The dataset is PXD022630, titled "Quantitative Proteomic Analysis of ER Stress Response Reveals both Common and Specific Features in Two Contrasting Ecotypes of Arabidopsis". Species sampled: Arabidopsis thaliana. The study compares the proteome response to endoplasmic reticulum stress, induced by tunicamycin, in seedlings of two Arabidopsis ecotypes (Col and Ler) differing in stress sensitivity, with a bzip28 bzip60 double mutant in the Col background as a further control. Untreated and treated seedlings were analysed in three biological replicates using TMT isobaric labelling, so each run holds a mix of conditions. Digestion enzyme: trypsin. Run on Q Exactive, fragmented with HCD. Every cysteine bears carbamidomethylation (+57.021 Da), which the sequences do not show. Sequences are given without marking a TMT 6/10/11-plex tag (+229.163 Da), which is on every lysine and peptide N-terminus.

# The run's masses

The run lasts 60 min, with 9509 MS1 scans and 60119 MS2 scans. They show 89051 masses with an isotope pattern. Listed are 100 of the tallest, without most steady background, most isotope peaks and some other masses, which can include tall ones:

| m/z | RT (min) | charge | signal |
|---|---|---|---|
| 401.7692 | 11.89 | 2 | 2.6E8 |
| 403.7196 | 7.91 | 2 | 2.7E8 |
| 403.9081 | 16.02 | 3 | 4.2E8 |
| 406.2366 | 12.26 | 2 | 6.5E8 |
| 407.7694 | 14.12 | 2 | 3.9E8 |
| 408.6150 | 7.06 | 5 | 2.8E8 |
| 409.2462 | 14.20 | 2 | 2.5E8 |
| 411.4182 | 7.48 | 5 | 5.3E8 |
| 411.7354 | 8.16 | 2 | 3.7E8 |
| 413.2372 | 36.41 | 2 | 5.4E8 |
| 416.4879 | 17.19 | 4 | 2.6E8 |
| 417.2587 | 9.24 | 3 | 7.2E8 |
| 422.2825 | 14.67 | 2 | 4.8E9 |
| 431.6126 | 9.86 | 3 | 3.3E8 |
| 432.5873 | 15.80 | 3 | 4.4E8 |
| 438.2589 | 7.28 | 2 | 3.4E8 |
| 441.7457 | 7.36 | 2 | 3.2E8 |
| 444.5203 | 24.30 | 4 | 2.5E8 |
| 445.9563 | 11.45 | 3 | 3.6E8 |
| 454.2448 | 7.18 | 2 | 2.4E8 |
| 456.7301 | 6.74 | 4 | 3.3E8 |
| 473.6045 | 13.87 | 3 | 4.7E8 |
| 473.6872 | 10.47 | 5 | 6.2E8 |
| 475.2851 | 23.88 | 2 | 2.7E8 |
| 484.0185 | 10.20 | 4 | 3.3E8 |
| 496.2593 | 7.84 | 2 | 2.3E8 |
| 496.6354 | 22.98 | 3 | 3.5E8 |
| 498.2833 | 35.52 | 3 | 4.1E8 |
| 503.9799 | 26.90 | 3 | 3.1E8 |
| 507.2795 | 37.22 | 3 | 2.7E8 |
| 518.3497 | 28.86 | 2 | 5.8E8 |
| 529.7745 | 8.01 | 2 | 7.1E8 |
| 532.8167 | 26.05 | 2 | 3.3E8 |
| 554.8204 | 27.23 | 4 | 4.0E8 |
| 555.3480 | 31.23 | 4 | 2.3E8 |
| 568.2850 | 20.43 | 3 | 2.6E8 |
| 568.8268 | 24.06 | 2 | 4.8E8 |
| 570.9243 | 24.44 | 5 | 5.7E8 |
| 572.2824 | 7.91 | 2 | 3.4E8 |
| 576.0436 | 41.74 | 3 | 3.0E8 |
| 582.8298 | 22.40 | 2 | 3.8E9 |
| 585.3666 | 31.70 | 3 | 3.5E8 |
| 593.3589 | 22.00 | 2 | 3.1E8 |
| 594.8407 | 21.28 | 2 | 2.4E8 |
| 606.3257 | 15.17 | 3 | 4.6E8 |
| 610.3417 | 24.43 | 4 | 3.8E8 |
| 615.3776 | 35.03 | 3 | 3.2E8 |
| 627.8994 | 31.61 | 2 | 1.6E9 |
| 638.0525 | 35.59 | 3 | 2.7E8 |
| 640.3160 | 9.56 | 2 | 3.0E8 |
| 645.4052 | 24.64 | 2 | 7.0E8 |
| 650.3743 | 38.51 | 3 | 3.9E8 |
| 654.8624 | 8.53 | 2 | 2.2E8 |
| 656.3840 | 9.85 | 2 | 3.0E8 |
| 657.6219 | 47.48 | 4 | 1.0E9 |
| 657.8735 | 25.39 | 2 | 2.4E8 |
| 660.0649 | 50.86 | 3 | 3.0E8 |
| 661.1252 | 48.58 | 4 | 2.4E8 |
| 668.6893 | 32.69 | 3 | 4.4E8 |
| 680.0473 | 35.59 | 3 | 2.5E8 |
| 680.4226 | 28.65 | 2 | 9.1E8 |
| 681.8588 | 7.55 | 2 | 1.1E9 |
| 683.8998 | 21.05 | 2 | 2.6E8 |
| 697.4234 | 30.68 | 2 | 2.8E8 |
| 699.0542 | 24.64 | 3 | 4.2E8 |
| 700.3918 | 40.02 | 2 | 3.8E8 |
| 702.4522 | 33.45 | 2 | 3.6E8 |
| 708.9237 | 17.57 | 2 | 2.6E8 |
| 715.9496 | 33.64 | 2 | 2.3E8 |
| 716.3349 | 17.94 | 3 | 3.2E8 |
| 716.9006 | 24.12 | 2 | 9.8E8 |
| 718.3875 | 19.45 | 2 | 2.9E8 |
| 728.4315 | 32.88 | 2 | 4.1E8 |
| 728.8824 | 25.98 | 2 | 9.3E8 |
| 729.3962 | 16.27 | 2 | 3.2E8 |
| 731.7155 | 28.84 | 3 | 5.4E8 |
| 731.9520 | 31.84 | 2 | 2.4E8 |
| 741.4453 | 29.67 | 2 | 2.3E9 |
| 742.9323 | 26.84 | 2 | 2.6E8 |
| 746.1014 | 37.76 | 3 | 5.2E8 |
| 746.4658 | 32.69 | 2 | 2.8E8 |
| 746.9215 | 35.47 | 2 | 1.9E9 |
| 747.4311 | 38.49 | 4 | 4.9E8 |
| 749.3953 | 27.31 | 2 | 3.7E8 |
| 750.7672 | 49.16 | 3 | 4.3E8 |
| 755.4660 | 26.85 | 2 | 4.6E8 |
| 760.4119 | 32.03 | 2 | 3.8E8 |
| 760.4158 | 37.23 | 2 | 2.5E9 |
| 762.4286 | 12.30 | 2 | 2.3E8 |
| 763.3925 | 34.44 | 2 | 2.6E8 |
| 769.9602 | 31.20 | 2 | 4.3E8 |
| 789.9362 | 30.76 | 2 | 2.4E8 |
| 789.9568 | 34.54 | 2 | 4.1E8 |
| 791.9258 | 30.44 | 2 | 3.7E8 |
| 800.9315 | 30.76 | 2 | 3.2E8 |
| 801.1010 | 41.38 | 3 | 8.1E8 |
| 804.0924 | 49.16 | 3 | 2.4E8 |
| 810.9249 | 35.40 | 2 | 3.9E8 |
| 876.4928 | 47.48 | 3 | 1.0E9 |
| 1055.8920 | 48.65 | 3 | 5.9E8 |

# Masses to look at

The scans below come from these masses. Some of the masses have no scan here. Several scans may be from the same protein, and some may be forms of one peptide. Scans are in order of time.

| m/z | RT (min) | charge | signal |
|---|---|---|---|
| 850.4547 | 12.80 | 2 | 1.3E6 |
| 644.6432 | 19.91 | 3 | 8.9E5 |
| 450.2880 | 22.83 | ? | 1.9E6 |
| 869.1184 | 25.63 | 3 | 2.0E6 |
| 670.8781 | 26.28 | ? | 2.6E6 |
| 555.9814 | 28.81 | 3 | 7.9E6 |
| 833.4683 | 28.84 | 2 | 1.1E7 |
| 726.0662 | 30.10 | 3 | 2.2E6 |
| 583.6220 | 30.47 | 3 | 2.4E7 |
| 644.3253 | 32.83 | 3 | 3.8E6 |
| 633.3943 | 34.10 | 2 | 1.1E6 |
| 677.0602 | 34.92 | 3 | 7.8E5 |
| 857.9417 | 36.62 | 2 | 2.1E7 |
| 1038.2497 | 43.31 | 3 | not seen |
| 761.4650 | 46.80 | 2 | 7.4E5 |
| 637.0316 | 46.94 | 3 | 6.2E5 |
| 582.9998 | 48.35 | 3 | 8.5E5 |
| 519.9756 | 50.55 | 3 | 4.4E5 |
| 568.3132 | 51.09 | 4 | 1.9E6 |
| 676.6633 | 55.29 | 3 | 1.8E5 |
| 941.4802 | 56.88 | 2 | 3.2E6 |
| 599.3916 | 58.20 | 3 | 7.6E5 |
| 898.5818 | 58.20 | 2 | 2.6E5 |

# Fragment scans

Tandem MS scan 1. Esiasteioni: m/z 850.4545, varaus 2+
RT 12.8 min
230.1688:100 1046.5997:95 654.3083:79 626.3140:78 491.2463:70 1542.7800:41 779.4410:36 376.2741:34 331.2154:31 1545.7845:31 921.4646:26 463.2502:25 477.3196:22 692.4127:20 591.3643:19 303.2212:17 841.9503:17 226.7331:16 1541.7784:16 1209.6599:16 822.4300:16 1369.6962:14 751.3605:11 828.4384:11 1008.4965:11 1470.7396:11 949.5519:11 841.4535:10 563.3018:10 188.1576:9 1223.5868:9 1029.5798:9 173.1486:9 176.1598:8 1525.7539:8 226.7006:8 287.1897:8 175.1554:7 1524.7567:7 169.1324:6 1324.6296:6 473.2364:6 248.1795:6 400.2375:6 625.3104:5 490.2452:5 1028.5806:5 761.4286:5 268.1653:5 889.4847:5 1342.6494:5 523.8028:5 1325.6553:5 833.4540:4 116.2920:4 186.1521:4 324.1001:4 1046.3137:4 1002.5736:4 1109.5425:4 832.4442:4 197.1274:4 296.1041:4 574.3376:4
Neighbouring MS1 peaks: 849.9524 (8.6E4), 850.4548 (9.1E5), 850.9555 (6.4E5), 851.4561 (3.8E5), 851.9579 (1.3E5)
Labelled peaks:
- 376.2741: y1
- 477.3196: y2
- 591.3643: y3
- 692.4127: y4
- 779.4410: y5
- 949.5519: y7
- 1046.5997: y8
- 523.8028: y8++
- 1209.6599: y9
- 1369.6962: y10
- 331.2154: b1
- 491.2463: b2
- 654.3083: b3
- 751.3605: b4
- 921.4646: b6
- 1008.4965: b7
- 1109.5425: b8
- 1223.5868: b9
- 1324.6296: b10
- 574.3376: y3-NH3
- 761.4286: y5-H2O
- 833.4540: y6-NH3
- 1028.5806: y8-H2O
- 1029.5798: y8-NH3
- 473.2364: b2-H2O
- 303.2212: a1
- 463.2502: a2
- 626.3140: a3
- 841.4535: prec-H2O++
- 169.1324: int. PV-CO
- 197.1274: int. PV
- 268.1653: int. PVA
- 296.1041: int. CY-CO
- 324.1001: int. CY
- 230.1688: intact tag
- 841.9503: prec-H2O++ iso1
Candidates:
#1 TCYPVASTNTK, 0.99
Protein: Presequence protease 1, chloroplastic/mitochondrial (PREP1, Q9LJL3)

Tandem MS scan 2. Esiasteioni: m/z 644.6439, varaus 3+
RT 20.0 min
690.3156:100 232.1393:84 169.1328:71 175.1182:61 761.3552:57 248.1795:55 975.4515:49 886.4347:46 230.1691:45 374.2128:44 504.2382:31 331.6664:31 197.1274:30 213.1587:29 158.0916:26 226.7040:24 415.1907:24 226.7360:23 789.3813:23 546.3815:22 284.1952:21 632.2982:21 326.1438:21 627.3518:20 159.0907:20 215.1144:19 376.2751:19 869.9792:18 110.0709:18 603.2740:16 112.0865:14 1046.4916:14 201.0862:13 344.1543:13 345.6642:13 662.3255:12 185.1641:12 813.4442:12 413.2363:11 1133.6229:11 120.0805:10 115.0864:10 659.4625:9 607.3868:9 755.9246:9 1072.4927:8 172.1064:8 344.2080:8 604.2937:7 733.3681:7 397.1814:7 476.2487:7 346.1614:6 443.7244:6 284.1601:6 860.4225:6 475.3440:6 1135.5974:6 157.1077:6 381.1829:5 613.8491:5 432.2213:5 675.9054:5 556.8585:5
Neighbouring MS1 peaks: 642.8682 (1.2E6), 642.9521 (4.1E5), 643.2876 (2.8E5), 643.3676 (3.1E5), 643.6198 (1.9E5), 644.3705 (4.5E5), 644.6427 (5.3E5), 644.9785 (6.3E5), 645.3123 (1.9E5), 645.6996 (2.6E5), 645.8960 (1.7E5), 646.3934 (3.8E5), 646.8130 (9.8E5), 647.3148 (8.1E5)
Labelled peaks:
- 175.1182: y1
- 374.2128: y4
- 603.2740: y7
- 345.6642: y8++
- 789.3813: y9
- 886.4347: y10
- 443.7244: y10++
- 1072.4927: y12
- 344.2080: b1
- 504.2382: b2
- 690.3156: b3
- 761.3552: b4
- 860.4225: b5
- 975.4515: b6
- 1046.4916: b7
- 157.1077: y1-H2O
- 158.0916: y1-NH3
- 476.2487: a2
- 662.3255: a3
- 733.3681: a4
- 169.1328: int. PV-CO
- 197.1274: int. PV
- 284.1601: int. PVS
- 112.0865: imm. R-NH3
- 159.0907: imm. W
- 230.1691: intact tag
- 346.1614: y8++ iso1
Candidates:
#1 NCWAVDAPVSGGDAGAR, 0.99
Protein: Probable 3-hydroxyisobutyrate dehydrogenase-like 3, mitochondrial (At1g71180, Q949M8)

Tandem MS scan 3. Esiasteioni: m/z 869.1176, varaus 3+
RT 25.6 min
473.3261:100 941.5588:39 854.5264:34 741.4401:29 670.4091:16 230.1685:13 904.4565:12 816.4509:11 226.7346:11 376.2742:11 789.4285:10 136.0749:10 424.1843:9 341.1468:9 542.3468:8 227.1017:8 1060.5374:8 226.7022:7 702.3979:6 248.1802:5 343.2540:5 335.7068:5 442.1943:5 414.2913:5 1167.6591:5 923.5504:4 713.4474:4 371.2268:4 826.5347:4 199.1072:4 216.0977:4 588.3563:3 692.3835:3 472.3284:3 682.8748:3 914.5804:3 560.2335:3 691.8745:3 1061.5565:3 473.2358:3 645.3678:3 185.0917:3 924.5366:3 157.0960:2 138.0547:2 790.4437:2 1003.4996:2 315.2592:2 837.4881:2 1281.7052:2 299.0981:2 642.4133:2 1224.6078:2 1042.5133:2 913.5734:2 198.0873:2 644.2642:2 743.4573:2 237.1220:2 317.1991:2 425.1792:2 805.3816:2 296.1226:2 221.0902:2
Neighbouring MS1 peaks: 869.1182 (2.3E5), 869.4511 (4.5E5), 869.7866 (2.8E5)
Labelled peaks:
- 376.2742: y1
- 473.3261: y2
- 588.3563: y3
- 645.3678: y4
- 702.3979: y5
- 789.4285: y6
- 904.4565: y7
- 1060.5374: y9
- 343.2540: b1
- 414.2913: b2
- 542.3468: b3
- 670.4091: b4
- 741.4401: b5
- 854.5264: b6
- 941.5588: b7
- 1167.6591: b9
- 1281.7052: b10
- 837.4881: b6-NH3
- 923.5504: b7-H2O
- 924.5366: b7-NH3
- 315.2592: a1
- 642.4133: a4
- 713.4474: a5
- 826.5347: a6
- 913.5734: a7
- 157.0960: int. GV
- 185.0917: int. SP
- 198.0873: int. NT-H2O
- 199.1072: int. PE-CO
- 216.0977: int. NT
- 221.0902: int. YG
- 227.1017: int. PE
- 341.1468: int. PEN
- 442.1943: int. PENT
- 136.0749: imm. Y
- 230.1685: intact tag
- 790.4437: y6 iso1
- 1061.5565: y9 iso1
Candidates:
#1 IAQQALSPENTYGVDSGGDPK, 0.99
Protein: Presequence protease 1, chloroplastic/mitochondrial (PREP1, Q9LJL3)

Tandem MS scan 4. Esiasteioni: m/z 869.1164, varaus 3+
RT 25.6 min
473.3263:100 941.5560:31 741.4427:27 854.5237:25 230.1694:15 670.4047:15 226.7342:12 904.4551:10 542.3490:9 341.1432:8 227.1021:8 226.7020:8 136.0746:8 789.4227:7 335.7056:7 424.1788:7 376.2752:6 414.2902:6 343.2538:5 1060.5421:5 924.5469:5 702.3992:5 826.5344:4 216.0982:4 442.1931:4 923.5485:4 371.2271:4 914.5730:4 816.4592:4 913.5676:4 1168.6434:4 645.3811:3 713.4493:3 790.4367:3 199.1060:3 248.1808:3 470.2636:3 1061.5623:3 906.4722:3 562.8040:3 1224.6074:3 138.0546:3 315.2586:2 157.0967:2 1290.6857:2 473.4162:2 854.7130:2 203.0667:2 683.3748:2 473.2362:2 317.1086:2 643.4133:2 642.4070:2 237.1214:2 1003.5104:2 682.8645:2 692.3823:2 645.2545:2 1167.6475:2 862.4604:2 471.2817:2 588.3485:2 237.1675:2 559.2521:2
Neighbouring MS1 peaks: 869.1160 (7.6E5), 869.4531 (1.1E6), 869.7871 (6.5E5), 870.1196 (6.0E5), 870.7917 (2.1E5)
Same precursor as scan 3 and at about the same time. Shared peaks include scan 3's y1, y2, y3, y4, y5, y6, y7 and y9.
Labelled peaks:
- 376.2752: y1
- 473.3263: y2
- 237.1675: y2++
- 588.3485: y3
- 645.3811: y4
- 702.3992: y5
- 789.4227: y6
- 904.4551: y7
- 1003.5104: y8
- 1060.5421: y9
- 343.2538: b1
- 414.2902: b2
- 542.3490: b3
- 670.4047: b4
- 741.4427: b5
- 854.5237: b6
- 941.5560: b7
- 1167.6475: b9
- 923.5485: b7-H2O
- 924.5469: b7-NH3
- 315.2586: a1
- 642.4070: a4
- 713.4493: a5
- 826.5344: a6
- 913.5676: a7
- 157.0967: int. GV
- 199.1060: int. PE-CO
- 203.0667: int. DS
- 216.0982: int. NT
- 227.1021: int. PE
- 317.1086: int. DSGG
- 341.1432: int. PEN
- 442.1931: int. PENT
- 136.0746: imm. Y
- 230.1694: intact tag
- 790.4367: y6 iso1
- 914.5730: a7 iso1
- 1061.5623: y9 iso1
Candidates:
#1 IAQQALSPENTYGVDSGGDPK, 0.99
Protein: Presequence protease 1, chloroplastic/mitochondrial (PREP1, Q9LJL3)

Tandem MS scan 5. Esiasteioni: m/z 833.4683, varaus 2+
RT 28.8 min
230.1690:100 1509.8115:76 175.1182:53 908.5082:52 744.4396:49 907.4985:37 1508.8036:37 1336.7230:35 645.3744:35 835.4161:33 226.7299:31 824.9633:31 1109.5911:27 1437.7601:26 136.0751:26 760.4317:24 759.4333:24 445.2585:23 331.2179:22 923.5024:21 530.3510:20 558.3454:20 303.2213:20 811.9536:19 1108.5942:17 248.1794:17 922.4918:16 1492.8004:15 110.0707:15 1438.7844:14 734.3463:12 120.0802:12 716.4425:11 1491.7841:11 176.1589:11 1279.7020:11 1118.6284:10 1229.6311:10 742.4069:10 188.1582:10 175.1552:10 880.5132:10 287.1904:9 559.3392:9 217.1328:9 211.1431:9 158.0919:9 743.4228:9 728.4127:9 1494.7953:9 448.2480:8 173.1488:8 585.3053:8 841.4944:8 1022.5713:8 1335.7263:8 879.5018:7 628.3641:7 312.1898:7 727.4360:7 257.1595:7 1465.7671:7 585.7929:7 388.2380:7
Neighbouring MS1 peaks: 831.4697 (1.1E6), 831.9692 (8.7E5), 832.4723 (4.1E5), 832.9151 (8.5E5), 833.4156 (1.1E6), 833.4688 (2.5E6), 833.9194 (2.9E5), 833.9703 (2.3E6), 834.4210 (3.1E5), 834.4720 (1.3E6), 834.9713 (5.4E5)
Labelled peaks:
- 175.1182: y1
- 448.2480: y4
- 759.4333: y7
- 922.4918: y8
- 1108.5942: y10
- 1335.7263: y13
- 331.2179: b1
- 388.2380: b2
- 445.2585: b3
- 558.3454: b4
- 645.3744: b5
- 744.4396: b6
- 907.4985: b7
- 158.0919: y1-NH3
- 257.1595: y2-NH3
- 742.4069: y7-NH3
- 303.2213: a1
- 530.3510: a4
- 716.4425: a6
- 879.5018: a7
- 824.9633: prec-NH3++
- 312.1898: int. PLT
- 136.0751: imm. Y
- 230.1690: intact tag
- 559.3392: b4 iso1
- 743.4228: y7-NH3 iso1
Candidates:
#1 TGGISVYPLTSSVR, 0.99
Protein: Presequence protease 1, chloroplastic/mitochondrial (PREP1, Q9LJL3)

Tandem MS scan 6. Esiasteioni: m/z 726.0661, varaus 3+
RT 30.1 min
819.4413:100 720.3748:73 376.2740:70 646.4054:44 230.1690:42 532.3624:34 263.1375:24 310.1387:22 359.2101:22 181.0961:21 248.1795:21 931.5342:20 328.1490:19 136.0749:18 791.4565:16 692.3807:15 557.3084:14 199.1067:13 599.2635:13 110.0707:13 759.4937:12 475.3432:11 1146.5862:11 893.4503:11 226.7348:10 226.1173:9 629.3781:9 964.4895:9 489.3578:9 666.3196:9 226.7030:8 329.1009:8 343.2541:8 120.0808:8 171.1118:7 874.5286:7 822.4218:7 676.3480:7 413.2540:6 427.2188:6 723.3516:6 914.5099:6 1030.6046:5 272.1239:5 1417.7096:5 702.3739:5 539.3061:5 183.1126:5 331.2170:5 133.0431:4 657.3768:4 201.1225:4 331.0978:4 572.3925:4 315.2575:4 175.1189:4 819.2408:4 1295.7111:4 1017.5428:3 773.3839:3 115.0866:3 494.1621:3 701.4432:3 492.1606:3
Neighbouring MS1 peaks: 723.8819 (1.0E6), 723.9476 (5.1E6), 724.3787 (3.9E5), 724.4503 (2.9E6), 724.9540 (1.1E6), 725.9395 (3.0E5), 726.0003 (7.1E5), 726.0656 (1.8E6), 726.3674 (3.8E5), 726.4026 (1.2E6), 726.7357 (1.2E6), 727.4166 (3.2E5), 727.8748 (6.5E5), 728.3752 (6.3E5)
Labelled peaks:
- 376.2740: y1
- 475.3432: y2
- 532.3624: y3
- 646.4054: y4
- 759.4937: y5
- 874.5286: y6
- 931.5342: y7
- 1030.6046: y8
- 359.2101: b1
- 557.3084: b3
- 720.3748: b4
- 819.4413: b5
- 1017.5428: b7
- 1146.5862: b8
- 1417.7096: b11
- 629.3781: y4-NH3
- 914.5099: y7-NH3
- 539.3061: b3-H2O
- 702.3739: b4-H2O
- 331.2170: a1
- 692.3807: a4
- 791.4565: a5
- 171.1118: int. PT-CO
- 181.0961: int. PT-H2O
- 199.1067: int. PT
- 263.1375: int. YV
- 272.1239: int. VGD
- 310.1387: int. PTE-H2O
- 328.1490: int. PTE
- 427.2188: int. VPTE
- 599.2635: int. PTEVGD
- 136.0749: imm. Y
- 230.1690: intact tag
Candidates:
#1 EPTYVPTEVGDINGVK, 0.99
Protein: Presequence protease 1, chloroplastic/mitochondrial (PREP1, Q9LJL3)

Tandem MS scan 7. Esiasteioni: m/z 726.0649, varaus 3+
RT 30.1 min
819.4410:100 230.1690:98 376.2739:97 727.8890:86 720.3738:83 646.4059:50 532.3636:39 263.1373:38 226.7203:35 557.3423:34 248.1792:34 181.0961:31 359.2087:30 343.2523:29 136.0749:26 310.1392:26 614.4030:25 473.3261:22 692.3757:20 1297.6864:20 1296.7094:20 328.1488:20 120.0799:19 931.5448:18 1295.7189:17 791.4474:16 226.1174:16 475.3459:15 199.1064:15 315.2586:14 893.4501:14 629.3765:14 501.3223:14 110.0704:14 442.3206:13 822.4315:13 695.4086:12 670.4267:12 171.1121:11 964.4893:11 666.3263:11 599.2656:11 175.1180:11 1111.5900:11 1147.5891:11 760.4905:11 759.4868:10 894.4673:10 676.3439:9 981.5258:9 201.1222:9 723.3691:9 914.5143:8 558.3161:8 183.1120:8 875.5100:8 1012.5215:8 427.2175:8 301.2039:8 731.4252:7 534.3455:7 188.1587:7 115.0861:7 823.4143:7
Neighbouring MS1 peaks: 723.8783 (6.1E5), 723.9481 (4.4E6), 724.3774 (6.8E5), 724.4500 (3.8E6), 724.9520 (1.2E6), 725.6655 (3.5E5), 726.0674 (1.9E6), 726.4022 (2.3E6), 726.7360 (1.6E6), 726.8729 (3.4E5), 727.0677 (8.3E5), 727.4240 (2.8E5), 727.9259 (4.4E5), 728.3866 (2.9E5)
The same precursor as scan 6 and at about the same time. Shared peaks include scan 6's b4, b5, y1, y2, y3, y4, y5 and y7.
Labelled peaks:
- 376.2739: y1
- 475.3459: y2
- 532.3636: y3
- 646.4059: y4
- 759.4868: y5
- 931.5448: y7
- 359.2087: b1
- 720.3738: b4
- 819.4410: b5
- 629.3765: y4-NH3
- 914.5143: y7-NH3
- 692.3757: a4
- 791.4474: a5
- 310.1392: int. PTE-H2O
- 328.1488: int. PTE
- 427.2175: int. VPTE
- 599.2656: int. PTEVGD
- 136.0749: imm. Y
- 230.1690: intact tag
Candidates:
#1 EPTYVPTEVGDINGVK, 0.99
Protein: Presequence protease 1, chloroplastic/mitochondrial (PREP1, Q9LJL3)

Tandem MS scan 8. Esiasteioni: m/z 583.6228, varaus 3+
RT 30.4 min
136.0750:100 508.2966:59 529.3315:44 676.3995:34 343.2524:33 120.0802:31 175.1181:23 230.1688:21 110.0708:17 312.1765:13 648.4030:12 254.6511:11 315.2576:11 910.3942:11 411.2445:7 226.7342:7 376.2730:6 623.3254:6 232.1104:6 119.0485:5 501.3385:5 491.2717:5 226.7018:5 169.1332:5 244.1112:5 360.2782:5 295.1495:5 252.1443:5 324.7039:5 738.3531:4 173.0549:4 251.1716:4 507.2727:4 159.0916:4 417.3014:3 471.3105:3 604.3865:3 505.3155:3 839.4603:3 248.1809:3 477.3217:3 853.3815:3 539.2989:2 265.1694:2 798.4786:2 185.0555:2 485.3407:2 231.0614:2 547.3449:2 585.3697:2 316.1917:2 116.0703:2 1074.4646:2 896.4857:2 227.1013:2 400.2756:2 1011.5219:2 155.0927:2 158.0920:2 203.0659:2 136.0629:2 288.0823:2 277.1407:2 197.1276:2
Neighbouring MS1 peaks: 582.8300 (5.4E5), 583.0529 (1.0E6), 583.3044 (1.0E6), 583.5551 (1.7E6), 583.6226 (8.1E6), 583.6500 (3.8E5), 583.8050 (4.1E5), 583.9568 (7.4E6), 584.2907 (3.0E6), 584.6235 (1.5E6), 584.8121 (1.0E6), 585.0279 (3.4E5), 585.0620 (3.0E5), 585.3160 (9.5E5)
Labelled peaks:
- 175.1181: y1
- 312.1765: y2
- 411.2445: y3
- 508.2966: y4
- 254.6511: y4++
- 623.3254: y5
- 738.3531: y6
- 853.3815: y7
- 910.3942: y8
- 343.2524: b1
- 529.3315: b2
- 676.3995: b3
- 839.4603: b4
- 896.4857: b5
- 158.0920: y1-NH3
- 295.1495: y2-NH3
- 491.2717: y4-NH3
- 315.2576: a1
- 501.3385: a2
- 648.4030: a3
- 169.1332: int. PV-CO
- 173.0549: int. GD
- 197.1276: int. PV
- 203.0659: int. DD-CO
- 231.0614: int. DD
- 288.0823: int. GDD
- 110.0708: imm. H
- 120.0802: imm. F
- 136.0750: imm. Y
- 159.0916: imm. W
- 230.1688: intact tag
Candidates:
#1 IWFYGDDDPVHR, 0.99
Protein: Presequence protease 1, chloroplastic/mitochondrial (PREP1, Q9LJL3) (or a close relative)

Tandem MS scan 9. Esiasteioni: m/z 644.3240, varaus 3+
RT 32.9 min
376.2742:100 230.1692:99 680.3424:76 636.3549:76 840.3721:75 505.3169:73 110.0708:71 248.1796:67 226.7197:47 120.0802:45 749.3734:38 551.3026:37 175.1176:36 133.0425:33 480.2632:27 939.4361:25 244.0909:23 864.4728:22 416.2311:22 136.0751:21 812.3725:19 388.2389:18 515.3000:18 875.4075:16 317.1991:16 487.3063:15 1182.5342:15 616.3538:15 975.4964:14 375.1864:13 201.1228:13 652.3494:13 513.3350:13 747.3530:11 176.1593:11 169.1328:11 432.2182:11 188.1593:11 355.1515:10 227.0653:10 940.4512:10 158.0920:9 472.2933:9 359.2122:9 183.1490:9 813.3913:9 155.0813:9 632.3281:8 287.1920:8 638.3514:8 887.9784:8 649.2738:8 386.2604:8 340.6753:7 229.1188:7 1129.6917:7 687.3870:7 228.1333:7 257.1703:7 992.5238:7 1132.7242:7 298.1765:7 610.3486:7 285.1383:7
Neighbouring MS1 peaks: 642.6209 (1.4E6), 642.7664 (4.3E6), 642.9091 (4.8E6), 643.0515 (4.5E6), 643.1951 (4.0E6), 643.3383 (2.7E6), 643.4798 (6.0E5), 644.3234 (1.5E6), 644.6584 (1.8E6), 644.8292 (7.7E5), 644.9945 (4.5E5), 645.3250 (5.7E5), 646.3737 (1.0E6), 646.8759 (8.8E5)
Labelled peaks:
- 376.2742: y1
- 505.3169: y2
- 636.3549: y3
- 864.4728: y5
- 992.5238: y6
- 317.1991: b1
- 480.2632: b2
- 551.3026: b3
- 680.3424: b4
- 840.3721: b5
- 939.4361: b6
- 1182.5342: b8
- 487.3063: y2-H2O
- 975.4964: y6-NH3
- 652.3494: a4
- 812.3725: a5
- 201.1228: int. DL-CO
- 228.1333: int. VQ
- 229.1188: int. DL
- 244.0909: int. QD
- 133.0425: imm. C(cam)
- 136.0751: imm. Y
- 230.1692: intact tag
- 940.4512: b6 iso1
Candidates:
#1 SYAECVQDLMEK, 0.99
Protein: Sec16 Sec23-binding domain-containing protein (AXX17_At1g19770, A0A178WEK6)

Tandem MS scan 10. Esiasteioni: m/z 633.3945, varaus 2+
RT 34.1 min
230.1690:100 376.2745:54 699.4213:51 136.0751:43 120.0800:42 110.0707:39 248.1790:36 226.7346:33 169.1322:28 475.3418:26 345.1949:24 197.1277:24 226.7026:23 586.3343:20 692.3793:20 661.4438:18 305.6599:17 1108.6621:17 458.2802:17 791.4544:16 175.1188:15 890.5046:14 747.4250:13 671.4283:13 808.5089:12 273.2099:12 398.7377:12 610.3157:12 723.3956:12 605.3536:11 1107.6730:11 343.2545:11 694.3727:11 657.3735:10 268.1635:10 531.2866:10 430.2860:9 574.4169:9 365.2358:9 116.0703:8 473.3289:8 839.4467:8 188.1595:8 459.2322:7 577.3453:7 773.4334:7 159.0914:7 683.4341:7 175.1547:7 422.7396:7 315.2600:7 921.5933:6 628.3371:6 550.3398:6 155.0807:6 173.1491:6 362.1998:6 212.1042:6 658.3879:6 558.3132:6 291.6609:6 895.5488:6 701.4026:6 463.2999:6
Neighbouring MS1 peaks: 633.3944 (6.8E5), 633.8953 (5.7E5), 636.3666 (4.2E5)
Labelled peaks:
- 376.2745: y1
- 475.3418: y2
- 574.4169: y3
- 661.4438: y4
- 808.5089: y5
- 921.5933: y6
- 345.1949: b1
- 458.2802: b2
- 605.3536: b3
- 692.3793: b4
- 791.4544: b5
- 890.5046: b6
- 773.4334: b5-H2O
- 430.2860: a2
- 577.3453: a3
- 120.0800: imm. F
- 230.1690: intact tag
Candidates:
#1 DLFSVVK, 0.99
Protein: Uncharacterized protein (AXX17_At5g38180, A0A178UEK3)

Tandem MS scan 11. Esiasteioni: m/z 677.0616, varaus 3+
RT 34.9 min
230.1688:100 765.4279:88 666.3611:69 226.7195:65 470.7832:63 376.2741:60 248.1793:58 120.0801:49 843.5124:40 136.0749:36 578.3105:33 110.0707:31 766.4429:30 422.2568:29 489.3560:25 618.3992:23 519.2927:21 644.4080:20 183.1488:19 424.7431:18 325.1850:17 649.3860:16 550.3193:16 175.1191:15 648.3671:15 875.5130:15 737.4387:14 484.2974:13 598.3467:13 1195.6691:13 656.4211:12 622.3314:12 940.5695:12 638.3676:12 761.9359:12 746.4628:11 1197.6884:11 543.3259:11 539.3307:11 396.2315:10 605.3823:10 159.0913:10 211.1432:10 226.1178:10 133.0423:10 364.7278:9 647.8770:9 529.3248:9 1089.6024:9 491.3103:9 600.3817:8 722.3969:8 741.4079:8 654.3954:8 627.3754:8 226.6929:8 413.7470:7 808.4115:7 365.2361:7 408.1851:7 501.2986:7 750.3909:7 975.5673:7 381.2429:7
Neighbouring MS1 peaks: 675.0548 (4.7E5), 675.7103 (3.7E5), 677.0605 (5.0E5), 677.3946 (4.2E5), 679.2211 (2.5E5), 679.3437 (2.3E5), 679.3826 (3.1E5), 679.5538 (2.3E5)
Labelled peaks:
- 376.2741: y1
- 489.3560: y2
- 618.3992: y3
- 746.4628: y4
- 843.5124: y5
- 422.2568: y5++
- 940.5695: y6
- 470.7832: y6++
- 519.2927: b3
- 666.3611: b4
- 765.4279: b5
- 975.5673: b7
- 1089.6024: b8
- 600.3817: y3-H2O
- 364.7278: y4-H2O++
- 413.7470: y5-NH3++
- 638.3676: a4
- 737.4387: a5
- 183.1488: int. PL-CO
- 211.1432: int. PL
- 226.1178: int. PQ
- 325.1850: int. PLN
- 120.0801: imm. F
- 230.1688: intact tag
- 365.2361: y4-H2O++ iso1
- 766.4429: b5 iso1
Candidates:
#1 STTFVPLNPPQELK, 0.99
Protein: Sec16 Sec23-binding domain-containing protein (AXX17_At1g19770, A0A178WEK6)

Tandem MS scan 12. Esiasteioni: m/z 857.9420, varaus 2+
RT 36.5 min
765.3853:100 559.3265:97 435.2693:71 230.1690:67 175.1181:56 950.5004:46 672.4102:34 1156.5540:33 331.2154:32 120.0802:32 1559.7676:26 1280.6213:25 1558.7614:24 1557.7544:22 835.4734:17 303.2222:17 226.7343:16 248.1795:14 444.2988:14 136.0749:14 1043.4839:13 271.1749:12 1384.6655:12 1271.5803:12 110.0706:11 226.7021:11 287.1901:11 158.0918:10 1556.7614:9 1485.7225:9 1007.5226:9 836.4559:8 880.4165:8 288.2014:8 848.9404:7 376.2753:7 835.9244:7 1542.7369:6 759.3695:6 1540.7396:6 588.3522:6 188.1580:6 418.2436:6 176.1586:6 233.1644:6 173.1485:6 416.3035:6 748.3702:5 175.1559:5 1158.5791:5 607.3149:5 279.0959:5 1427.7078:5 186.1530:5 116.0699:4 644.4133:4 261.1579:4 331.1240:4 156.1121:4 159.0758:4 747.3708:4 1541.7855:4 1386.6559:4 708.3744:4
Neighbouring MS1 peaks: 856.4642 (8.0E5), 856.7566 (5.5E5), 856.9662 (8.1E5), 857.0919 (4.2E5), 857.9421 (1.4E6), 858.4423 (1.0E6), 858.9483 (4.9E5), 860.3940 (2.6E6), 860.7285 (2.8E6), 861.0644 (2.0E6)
Labelled peaks:
- 175.1181: y1
- 288.2014: y2
- 435.2693: y3
- 607.3149: y5
- 708.3744: y6
- 765.3853: y7
- 880.4165: y8
- 1043.4839: y9
- 1156.5540: y10
- 1271.5803: y11
- 1384.6655: y12
- 331.2154: b1
- 444.2988: b2
- 559.3265: b3
- 672.4102: b4
- 835.4734: b5
- 950.5004: b6
- 1007.5226: b7
- 1280.6213: b10
- 1540.7396: b12
- 158.0918: y1-NH3
- 271.1749: y2-NH3
- 418.2436: y3-NH3
- 747.3708: y7-H2O
- 748.3702: y7-NH3
- 303.2222: a1
- 416.3035: a2
- 644.4133: a4
- 848.9404: prec-H2O++
- 159.0758: int. GT
- 233.1644: int. FL-CO
- 261.1579: int. FL
- 279.0959: int. YD
- 331.1240: int. DGTG
- 120.0802: imm. F
- 136.0749: imm. Y
- 230.1690: intact tag
Candidates:
#1 TLDIYDGTGDFLR, 0.99
Protein: Presequence protease 1, chloroplastic/mitochondrial (PREP1, Q9LJL3) (or a close relative)

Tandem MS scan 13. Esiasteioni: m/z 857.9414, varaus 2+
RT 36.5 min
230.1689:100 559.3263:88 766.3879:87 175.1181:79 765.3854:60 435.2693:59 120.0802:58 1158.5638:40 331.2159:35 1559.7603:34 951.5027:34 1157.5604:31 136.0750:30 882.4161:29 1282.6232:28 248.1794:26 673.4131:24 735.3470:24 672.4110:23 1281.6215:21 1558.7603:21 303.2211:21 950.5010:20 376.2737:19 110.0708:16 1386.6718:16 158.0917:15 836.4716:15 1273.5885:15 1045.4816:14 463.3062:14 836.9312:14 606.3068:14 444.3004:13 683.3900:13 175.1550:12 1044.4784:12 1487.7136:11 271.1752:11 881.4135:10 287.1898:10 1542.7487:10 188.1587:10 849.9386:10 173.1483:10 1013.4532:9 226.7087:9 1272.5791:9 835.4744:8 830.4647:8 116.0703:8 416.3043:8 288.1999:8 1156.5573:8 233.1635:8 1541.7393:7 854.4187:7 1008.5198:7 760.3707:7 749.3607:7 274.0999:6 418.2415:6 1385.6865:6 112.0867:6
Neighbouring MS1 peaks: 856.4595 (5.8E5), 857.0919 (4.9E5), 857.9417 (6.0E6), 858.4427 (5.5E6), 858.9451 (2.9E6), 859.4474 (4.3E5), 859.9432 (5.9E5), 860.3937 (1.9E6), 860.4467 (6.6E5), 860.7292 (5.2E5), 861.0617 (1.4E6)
Same precursor as scan 12 and at about the same time. Shared peaks include scan 12's b4, b5, b6, y1, y2, y3, y7 and y10.
Labelled peaks:
- 175.1181: y1
- 288.1999: y2
- 435.2693: y3
- 765.3854: y7
- 1156.5573: y10
- 331.2159: b1
- 444.3004: b2
- 559.3263: b3
- 672.4110: b4
- 835.4744: b5
- 950.5010: b6
- 158.0917: y1-NH3
- 271.1752: y2-NH3
- 418.2415: y3-NH3
- 303.2211: a1
- 416.3043: a2
- 274.0999: int. DGT
- 112.0867: imm. R-NH3
- 120.0802: imm. F
- 136.0750: imm. Y
- 230.1689: intact tag
Candidates:
#1 TLDIYDGTGDFLR, 0.99
Protein: Presequence protease 1, chloroplastic/mitochondrial (PREP1, Q9LJL3) (or a close relative)

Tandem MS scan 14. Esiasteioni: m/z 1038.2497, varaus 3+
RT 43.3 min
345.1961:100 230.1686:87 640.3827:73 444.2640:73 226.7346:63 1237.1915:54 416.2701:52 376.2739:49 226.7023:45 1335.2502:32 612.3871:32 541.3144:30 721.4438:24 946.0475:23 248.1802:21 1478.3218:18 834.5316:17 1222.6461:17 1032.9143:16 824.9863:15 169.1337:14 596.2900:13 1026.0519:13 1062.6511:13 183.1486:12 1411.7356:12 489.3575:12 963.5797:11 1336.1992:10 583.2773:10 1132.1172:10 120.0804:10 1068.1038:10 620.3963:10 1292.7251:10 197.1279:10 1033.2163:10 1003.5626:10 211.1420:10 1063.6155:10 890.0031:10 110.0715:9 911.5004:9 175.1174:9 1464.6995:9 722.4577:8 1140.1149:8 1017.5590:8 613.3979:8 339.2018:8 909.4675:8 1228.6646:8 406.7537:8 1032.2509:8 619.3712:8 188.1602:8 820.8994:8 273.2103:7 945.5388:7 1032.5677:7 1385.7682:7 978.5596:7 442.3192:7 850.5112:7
Labelled peaks:
- 376.2739: y1
- 489.3575: y2
- 620.3963: y3
- 721.4438: y4
- 834.5316: y5
- 963.5797: y6
- 1062.6511: y7
- 824.9863: y10++
- 946.0475: y12++
- 1003.5626: y13++
- 1132.1172: y15++
- 1237.1915: y17++
- 1335.2502: y19++
- 345.1961: b1
- 444.2640: b2
- 541.3144: b3
- 640.3827: b4
- 850.5112: b6
- 1222.6461: b9
- 1026.0519: b14++
- 1140.1149: b16++
- 1228.6646: y17-NH3++
- 416.2701: a2
- 612.3871: a4
- 1032.2509: prec-H2O+++
- 1032.5677: prec-NH3+++
- 169.1337: int. VP-CO
- 183.1486: int. PL-CO
- 197.1279: int. VP
- 211.1420: int. PL
- 339.2018: int. PLQ
- 583.2773: int. PLQED
- 230.1686: intact tag
- 613.3979: a4 iso1
- 722.4577: y4 iso1
- 1032.9143: prec-NH3+++ iso1
Candidates:
#1 DVPVPLQEDIEKNDVEITMLK, 0.99
Protein: Protein NBR1 homolog (NBR1, Q9SB64)

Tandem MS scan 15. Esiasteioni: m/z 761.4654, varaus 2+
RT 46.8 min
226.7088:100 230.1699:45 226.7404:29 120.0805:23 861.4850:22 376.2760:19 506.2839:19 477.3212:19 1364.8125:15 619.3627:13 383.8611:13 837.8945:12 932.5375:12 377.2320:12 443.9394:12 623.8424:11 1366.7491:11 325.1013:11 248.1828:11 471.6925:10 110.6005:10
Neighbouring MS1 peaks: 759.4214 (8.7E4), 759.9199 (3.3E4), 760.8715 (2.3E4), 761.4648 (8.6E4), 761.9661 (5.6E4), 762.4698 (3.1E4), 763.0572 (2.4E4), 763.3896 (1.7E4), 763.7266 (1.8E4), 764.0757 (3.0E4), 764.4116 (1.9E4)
Labelled peaks:
- 376.2760: y1
- 477.3212: y2
- 377.2320: b1
- 506.2839: b2
- 619.3627: b3
- 861.4850: b5
- 932.5375: b6
- 120.0805: imm. F
- 230.1699: intact tag
Candidates:
#1 FEILEAITK, 0.99
Protein: Phenylalanine ammonia-lyase 4 (PAL4, Q9SS45)

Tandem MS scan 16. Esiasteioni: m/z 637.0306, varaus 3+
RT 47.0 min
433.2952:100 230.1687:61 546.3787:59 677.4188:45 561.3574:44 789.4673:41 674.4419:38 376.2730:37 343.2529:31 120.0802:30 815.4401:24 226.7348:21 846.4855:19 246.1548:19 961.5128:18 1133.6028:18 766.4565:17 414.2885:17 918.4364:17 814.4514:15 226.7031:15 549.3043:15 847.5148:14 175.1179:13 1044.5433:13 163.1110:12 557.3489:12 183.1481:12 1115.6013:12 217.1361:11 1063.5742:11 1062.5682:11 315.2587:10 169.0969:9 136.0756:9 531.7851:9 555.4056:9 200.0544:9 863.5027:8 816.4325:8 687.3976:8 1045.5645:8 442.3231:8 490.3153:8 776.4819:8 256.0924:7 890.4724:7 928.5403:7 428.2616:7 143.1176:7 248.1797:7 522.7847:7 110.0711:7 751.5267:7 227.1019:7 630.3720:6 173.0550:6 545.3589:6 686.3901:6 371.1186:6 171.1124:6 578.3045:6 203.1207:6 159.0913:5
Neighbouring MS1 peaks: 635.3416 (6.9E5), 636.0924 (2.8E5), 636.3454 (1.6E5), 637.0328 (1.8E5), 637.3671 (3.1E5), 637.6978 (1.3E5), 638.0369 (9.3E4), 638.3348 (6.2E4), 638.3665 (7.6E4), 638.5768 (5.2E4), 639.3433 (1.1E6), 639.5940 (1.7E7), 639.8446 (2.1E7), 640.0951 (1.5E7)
Labelled peaks:
- 376.2730: y1
- 433.2952: y2
- 546.3787: y3
- 677.4188: y4
- 557.3489: b3
- 686.3901: b4
- 1062.5682: b7
- 1133.6028: b8
- 1044.5433: b7-H2O
- 1115.6013: b8-H2O
- 136.0756: imm. Y
- 230.1687: intact tag
- 687.3976: b4 iso1
- 1063.5742: b7 iso1
Candidates:
#1 VDLENVYAPMIGK as its M+2 isotope, 0.99
Protein: Probable methyltransferase At1g29790 (CLSC5, Q8RWB7)

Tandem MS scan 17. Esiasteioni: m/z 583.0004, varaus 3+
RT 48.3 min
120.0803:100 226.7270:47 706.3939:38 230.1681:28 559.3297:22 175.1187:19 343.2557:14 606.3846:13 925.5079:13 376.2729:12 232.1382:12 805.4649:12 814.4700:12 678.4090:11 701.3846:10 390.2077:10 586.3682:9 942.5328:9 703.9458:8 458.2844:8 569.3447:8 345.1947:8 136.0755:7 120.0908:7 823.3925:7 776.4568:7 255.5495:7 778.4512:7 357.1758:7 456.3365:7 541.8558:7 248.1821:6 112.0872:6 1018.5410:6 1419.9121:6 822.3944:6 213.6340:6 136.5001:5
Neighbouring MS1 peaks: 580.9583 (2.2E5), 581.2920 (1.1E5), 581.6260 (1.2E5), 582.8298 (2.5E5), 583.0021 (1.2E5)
Labelled peaks:
- 175.1187: y1
- 232.1382: y2
- 586.3682: y5
- 701.3846: y6
- 814.4700: y7
- 942.5328: y8
- 345.1947: b1
- 458.2844: b2
- 559.3297: b3
- 706.3939: b4
- 805.4649: b5
- 569.3447: y5-NH3
- 925.5079: y8-NH3
- 678.4090: a4
- 357.1758: int. QLN[Deamidated]
- 112.0872: imm. R-NH3
- 120.0803: imm. F
- 230.1681: intact tag
Candidates:
#1 DLTFVQLN[Deamidated]QLIGR, 0.98
Protein: Presequence protease 1, chloroplastic/mitochondrial (PREP1, Q9LJL3) (or a close relative)

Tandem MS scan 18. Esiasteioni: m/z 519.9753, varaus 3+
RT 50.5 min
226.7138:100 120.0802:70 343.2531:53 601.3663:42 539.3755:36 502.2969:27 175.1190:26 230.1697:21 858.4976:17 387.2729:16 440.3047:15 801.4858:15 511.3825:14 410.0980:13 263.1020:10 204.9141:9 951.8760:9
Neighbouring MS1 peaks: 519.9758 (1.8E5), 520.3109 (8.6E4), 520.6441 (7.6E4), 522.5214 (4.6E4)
Labelled peaks:
- 175.1190: y1
- 387.2729: y3
- 502.2969: y4
- 601.3663: y5
- 343.2531: b1
- 440.3047: b2
- 539.3755: b3
- 801.4858: b5
- 858.4976: b6
- 511.3825: a3
- 263.1020: int. FD
- 120.0802: imm. F
- 230.1697: intact tag
Candidates:
#1 LPVFDGVVDLVR, 0.99
Protein: Probable methyltransferase At1g29790 (CLSC5, Q8RWB7)

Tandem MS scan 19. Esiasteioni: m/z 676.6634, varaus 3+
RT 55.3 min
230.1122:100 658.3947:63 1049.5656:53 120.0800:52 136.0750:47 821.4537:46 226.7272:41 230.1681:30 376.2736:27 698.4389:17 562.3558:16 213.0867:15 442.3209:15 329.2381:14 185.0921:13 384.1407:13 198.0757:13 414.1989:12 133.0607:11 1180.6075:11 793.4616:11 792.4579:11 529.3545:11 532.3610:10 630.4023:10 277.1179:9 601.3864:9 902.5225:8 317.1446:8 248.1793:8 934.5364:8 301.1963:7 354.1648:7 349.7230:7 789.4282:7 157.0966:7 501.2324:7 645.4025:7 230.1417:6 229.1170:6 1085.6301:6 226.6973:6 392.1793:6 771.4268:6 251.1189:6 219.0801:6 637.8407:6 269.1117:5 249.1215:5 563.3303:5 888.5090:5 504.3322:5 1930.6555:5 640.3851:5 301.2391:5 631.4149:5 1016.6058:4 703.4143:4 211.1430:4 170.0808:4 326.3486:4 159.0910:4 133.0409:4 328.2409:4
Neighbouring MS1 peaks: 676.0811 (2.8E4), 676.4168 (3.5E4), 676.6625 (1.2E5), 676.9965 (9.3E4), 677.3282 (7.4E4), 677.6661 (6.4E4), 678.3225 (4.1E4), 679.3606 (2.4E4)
Labelled peaks:
- 133.0607: y1
- 230.1122: y2
- 317.1446: y3
- 414.1989: y4
- 501.2324: y5
- 329.2381: b1
- 442.3209: b2
- 529.3545: b3
- 658.3947: b4
- 821.4537: b5
- 934.5364: b6
- 1049.5656: b7
- 1180.6075: b8
- 213.0867: y2-NH3
- 640.3851: b4-H2O
- 301.2391: a1
- 630.4023: a4
- 793.4616: a5
- 157.0966: int. SP-CO
- 185.0921: int. SP
- 229.1170: int. LD
- 249.1215: int. FE-CO
- 277.1179: int. FE
- 392.1793: int. YLD
- 120.0800: imm. F
- 136.0750: imm. Y
- 230.1681: intact tag
- 631.4149: a4 iso1
Candidates:
#1 VLSEYLDMFEASPSPN, 0.99
Protein: Presequence protease 1, chloroplastic/mitochondrial (PREP1, Q9LJL3)

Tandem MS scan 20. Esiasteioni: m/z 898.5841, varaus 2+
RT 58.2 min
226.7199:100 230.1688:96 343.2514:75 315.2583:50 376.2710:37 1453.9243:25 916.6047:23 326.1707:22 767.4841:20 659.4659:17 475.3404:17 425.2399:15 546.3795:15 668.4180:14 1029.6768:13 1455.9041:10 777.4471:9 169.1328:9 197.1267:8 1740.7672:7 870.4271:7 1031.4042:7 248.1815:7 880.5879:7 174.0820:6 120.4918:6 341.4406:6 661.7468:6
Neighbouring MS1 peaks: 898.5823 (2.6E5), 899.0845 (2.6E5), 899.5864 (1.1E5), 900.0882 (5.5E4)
Labelled peaks:
- 376.2710: y1
- 475.3404: y2
- 546.3795: y3
- 659.4659: y4
- 916.6047: y7
- 1029.6768: y8
- 1453.9243: y12
- 343.2514: b1
- 668.4180: b4
- 767.4841: b5
- 880.5879: b6
- 315.2583: a1
- 169.1328: int. PV-CO
- 197.1267: int. PV
- 326.1707: int. PVE
- 425.2399: int. PVEV
- 230.1688: intact tag
Candidates:
#1 IPVEVIGSILAVK, 0.99
Protein: Probable aquaporin SIP2-1 (SIP2-1, Q9M1K3)

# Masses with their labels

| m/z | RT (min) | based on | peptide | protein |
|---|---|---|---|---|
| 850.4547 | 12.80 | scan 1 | TCYPVASTNTK | PREP1 |
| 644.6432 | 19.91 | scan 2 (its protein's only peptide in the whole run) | NCWAVDAPVSGGDAGAR | At1g71180 (rests on one peptide) |
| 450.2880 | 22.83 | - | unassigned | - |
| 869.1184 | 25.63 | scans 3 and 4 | IAQQALSPENTYGVDSGGDPK | PREP1 |
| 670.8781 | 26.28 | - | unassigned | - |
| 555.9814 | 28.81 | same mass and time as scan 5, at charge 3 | TGGISVYPLTSSVR | PREP1 |
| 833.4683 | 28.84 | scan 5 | TGGISVYPLTSSVR | PREP1 |
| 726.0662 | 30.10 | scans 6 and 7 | EPTYVPTEVGDINGVK | PREP1 |
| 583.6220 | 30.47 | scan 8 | IWFYGDDDPVHR | PREP1 (or a close relative) |
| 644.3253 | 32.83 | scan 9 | SYAECVQDLMEK | Sec16 Sec23-binding domain-containing protein (A0A178WEK6) |
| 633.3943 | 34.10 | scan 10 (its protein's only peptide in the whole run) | DLFSVVK | Uncharacterized protein (A0A178UEK3) (rests on one peptide) |
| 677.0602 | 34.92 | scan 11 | STTFVPLNPPQELK | Sec16 Sec23-binding domain-containing protein (A0A178WEK6) |
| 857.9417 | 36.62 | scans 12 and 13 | TLDIYDGTGDFLR | PREP1 (or a close relative) |
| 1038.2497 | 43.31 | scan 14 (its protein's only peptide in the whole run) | DVPVPLQEDIEKNDVEITMLK | NBR1 (rests on one peptide) |
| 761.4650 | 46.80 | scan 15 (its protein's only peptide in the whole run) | FEILEAITK | PAL4 (rests on one peptide) |
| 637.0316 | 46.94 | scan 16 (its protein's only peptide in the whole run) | VDLENVYAPMIGK as its M+2 isotope | CLSC5 (rests on one peptide) |
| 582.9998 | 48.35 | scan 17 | DLTFVQLN[Deamidated]QLIGR | PREP1 (or a close relative) |
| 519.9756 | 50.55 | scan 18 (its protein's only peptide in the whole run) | LPVFDGVVDLVR | CLSC5 (rests on one peptide) |
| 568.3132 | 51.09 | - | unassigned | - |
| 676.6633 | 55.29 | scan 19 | VLSEYLDMFEASPSPN | PREP1 |
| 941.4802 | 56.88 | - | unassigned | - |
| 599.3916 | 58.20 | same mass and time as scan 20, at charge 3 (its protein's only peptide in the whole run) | IPVEVIGSILAVK | SIP2-1 (rests on one peptide) |
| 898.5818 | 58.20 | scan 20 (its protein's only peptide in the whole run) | IPVEVIGSILAVK | SIP2-1 (rests on one peptide) |

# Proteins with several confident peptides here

- Scans 1, 3, 4, 5, 6, 7, 8, 12, 13, 17 and 19: 8 peptides of Presequence protease 1, chloroplastic/mitochondrial (PREP1, Q9LJL3). These scans cover residues 202-212, 277-297, 322-333, 336-351, 633-648, 693-705, 707-720 and 965-977 of its 1080 residues. 3 of the peptides could also come from a close relative.
- Scans 9 and 11: 2 peptides of Sec16 Sec23-binding domain-containing protein (AXX17_At1g19770, A0A178WEK6). These scans cover residues 638-649 and 752-765 of its 963 residues.
- Scans 16 and 18: 2 peptides of Probable methyltransferase At1g29790 (CLSC5, Q8RWB7). These scans cover residues 281-292 and 333-345 of its 378 residues.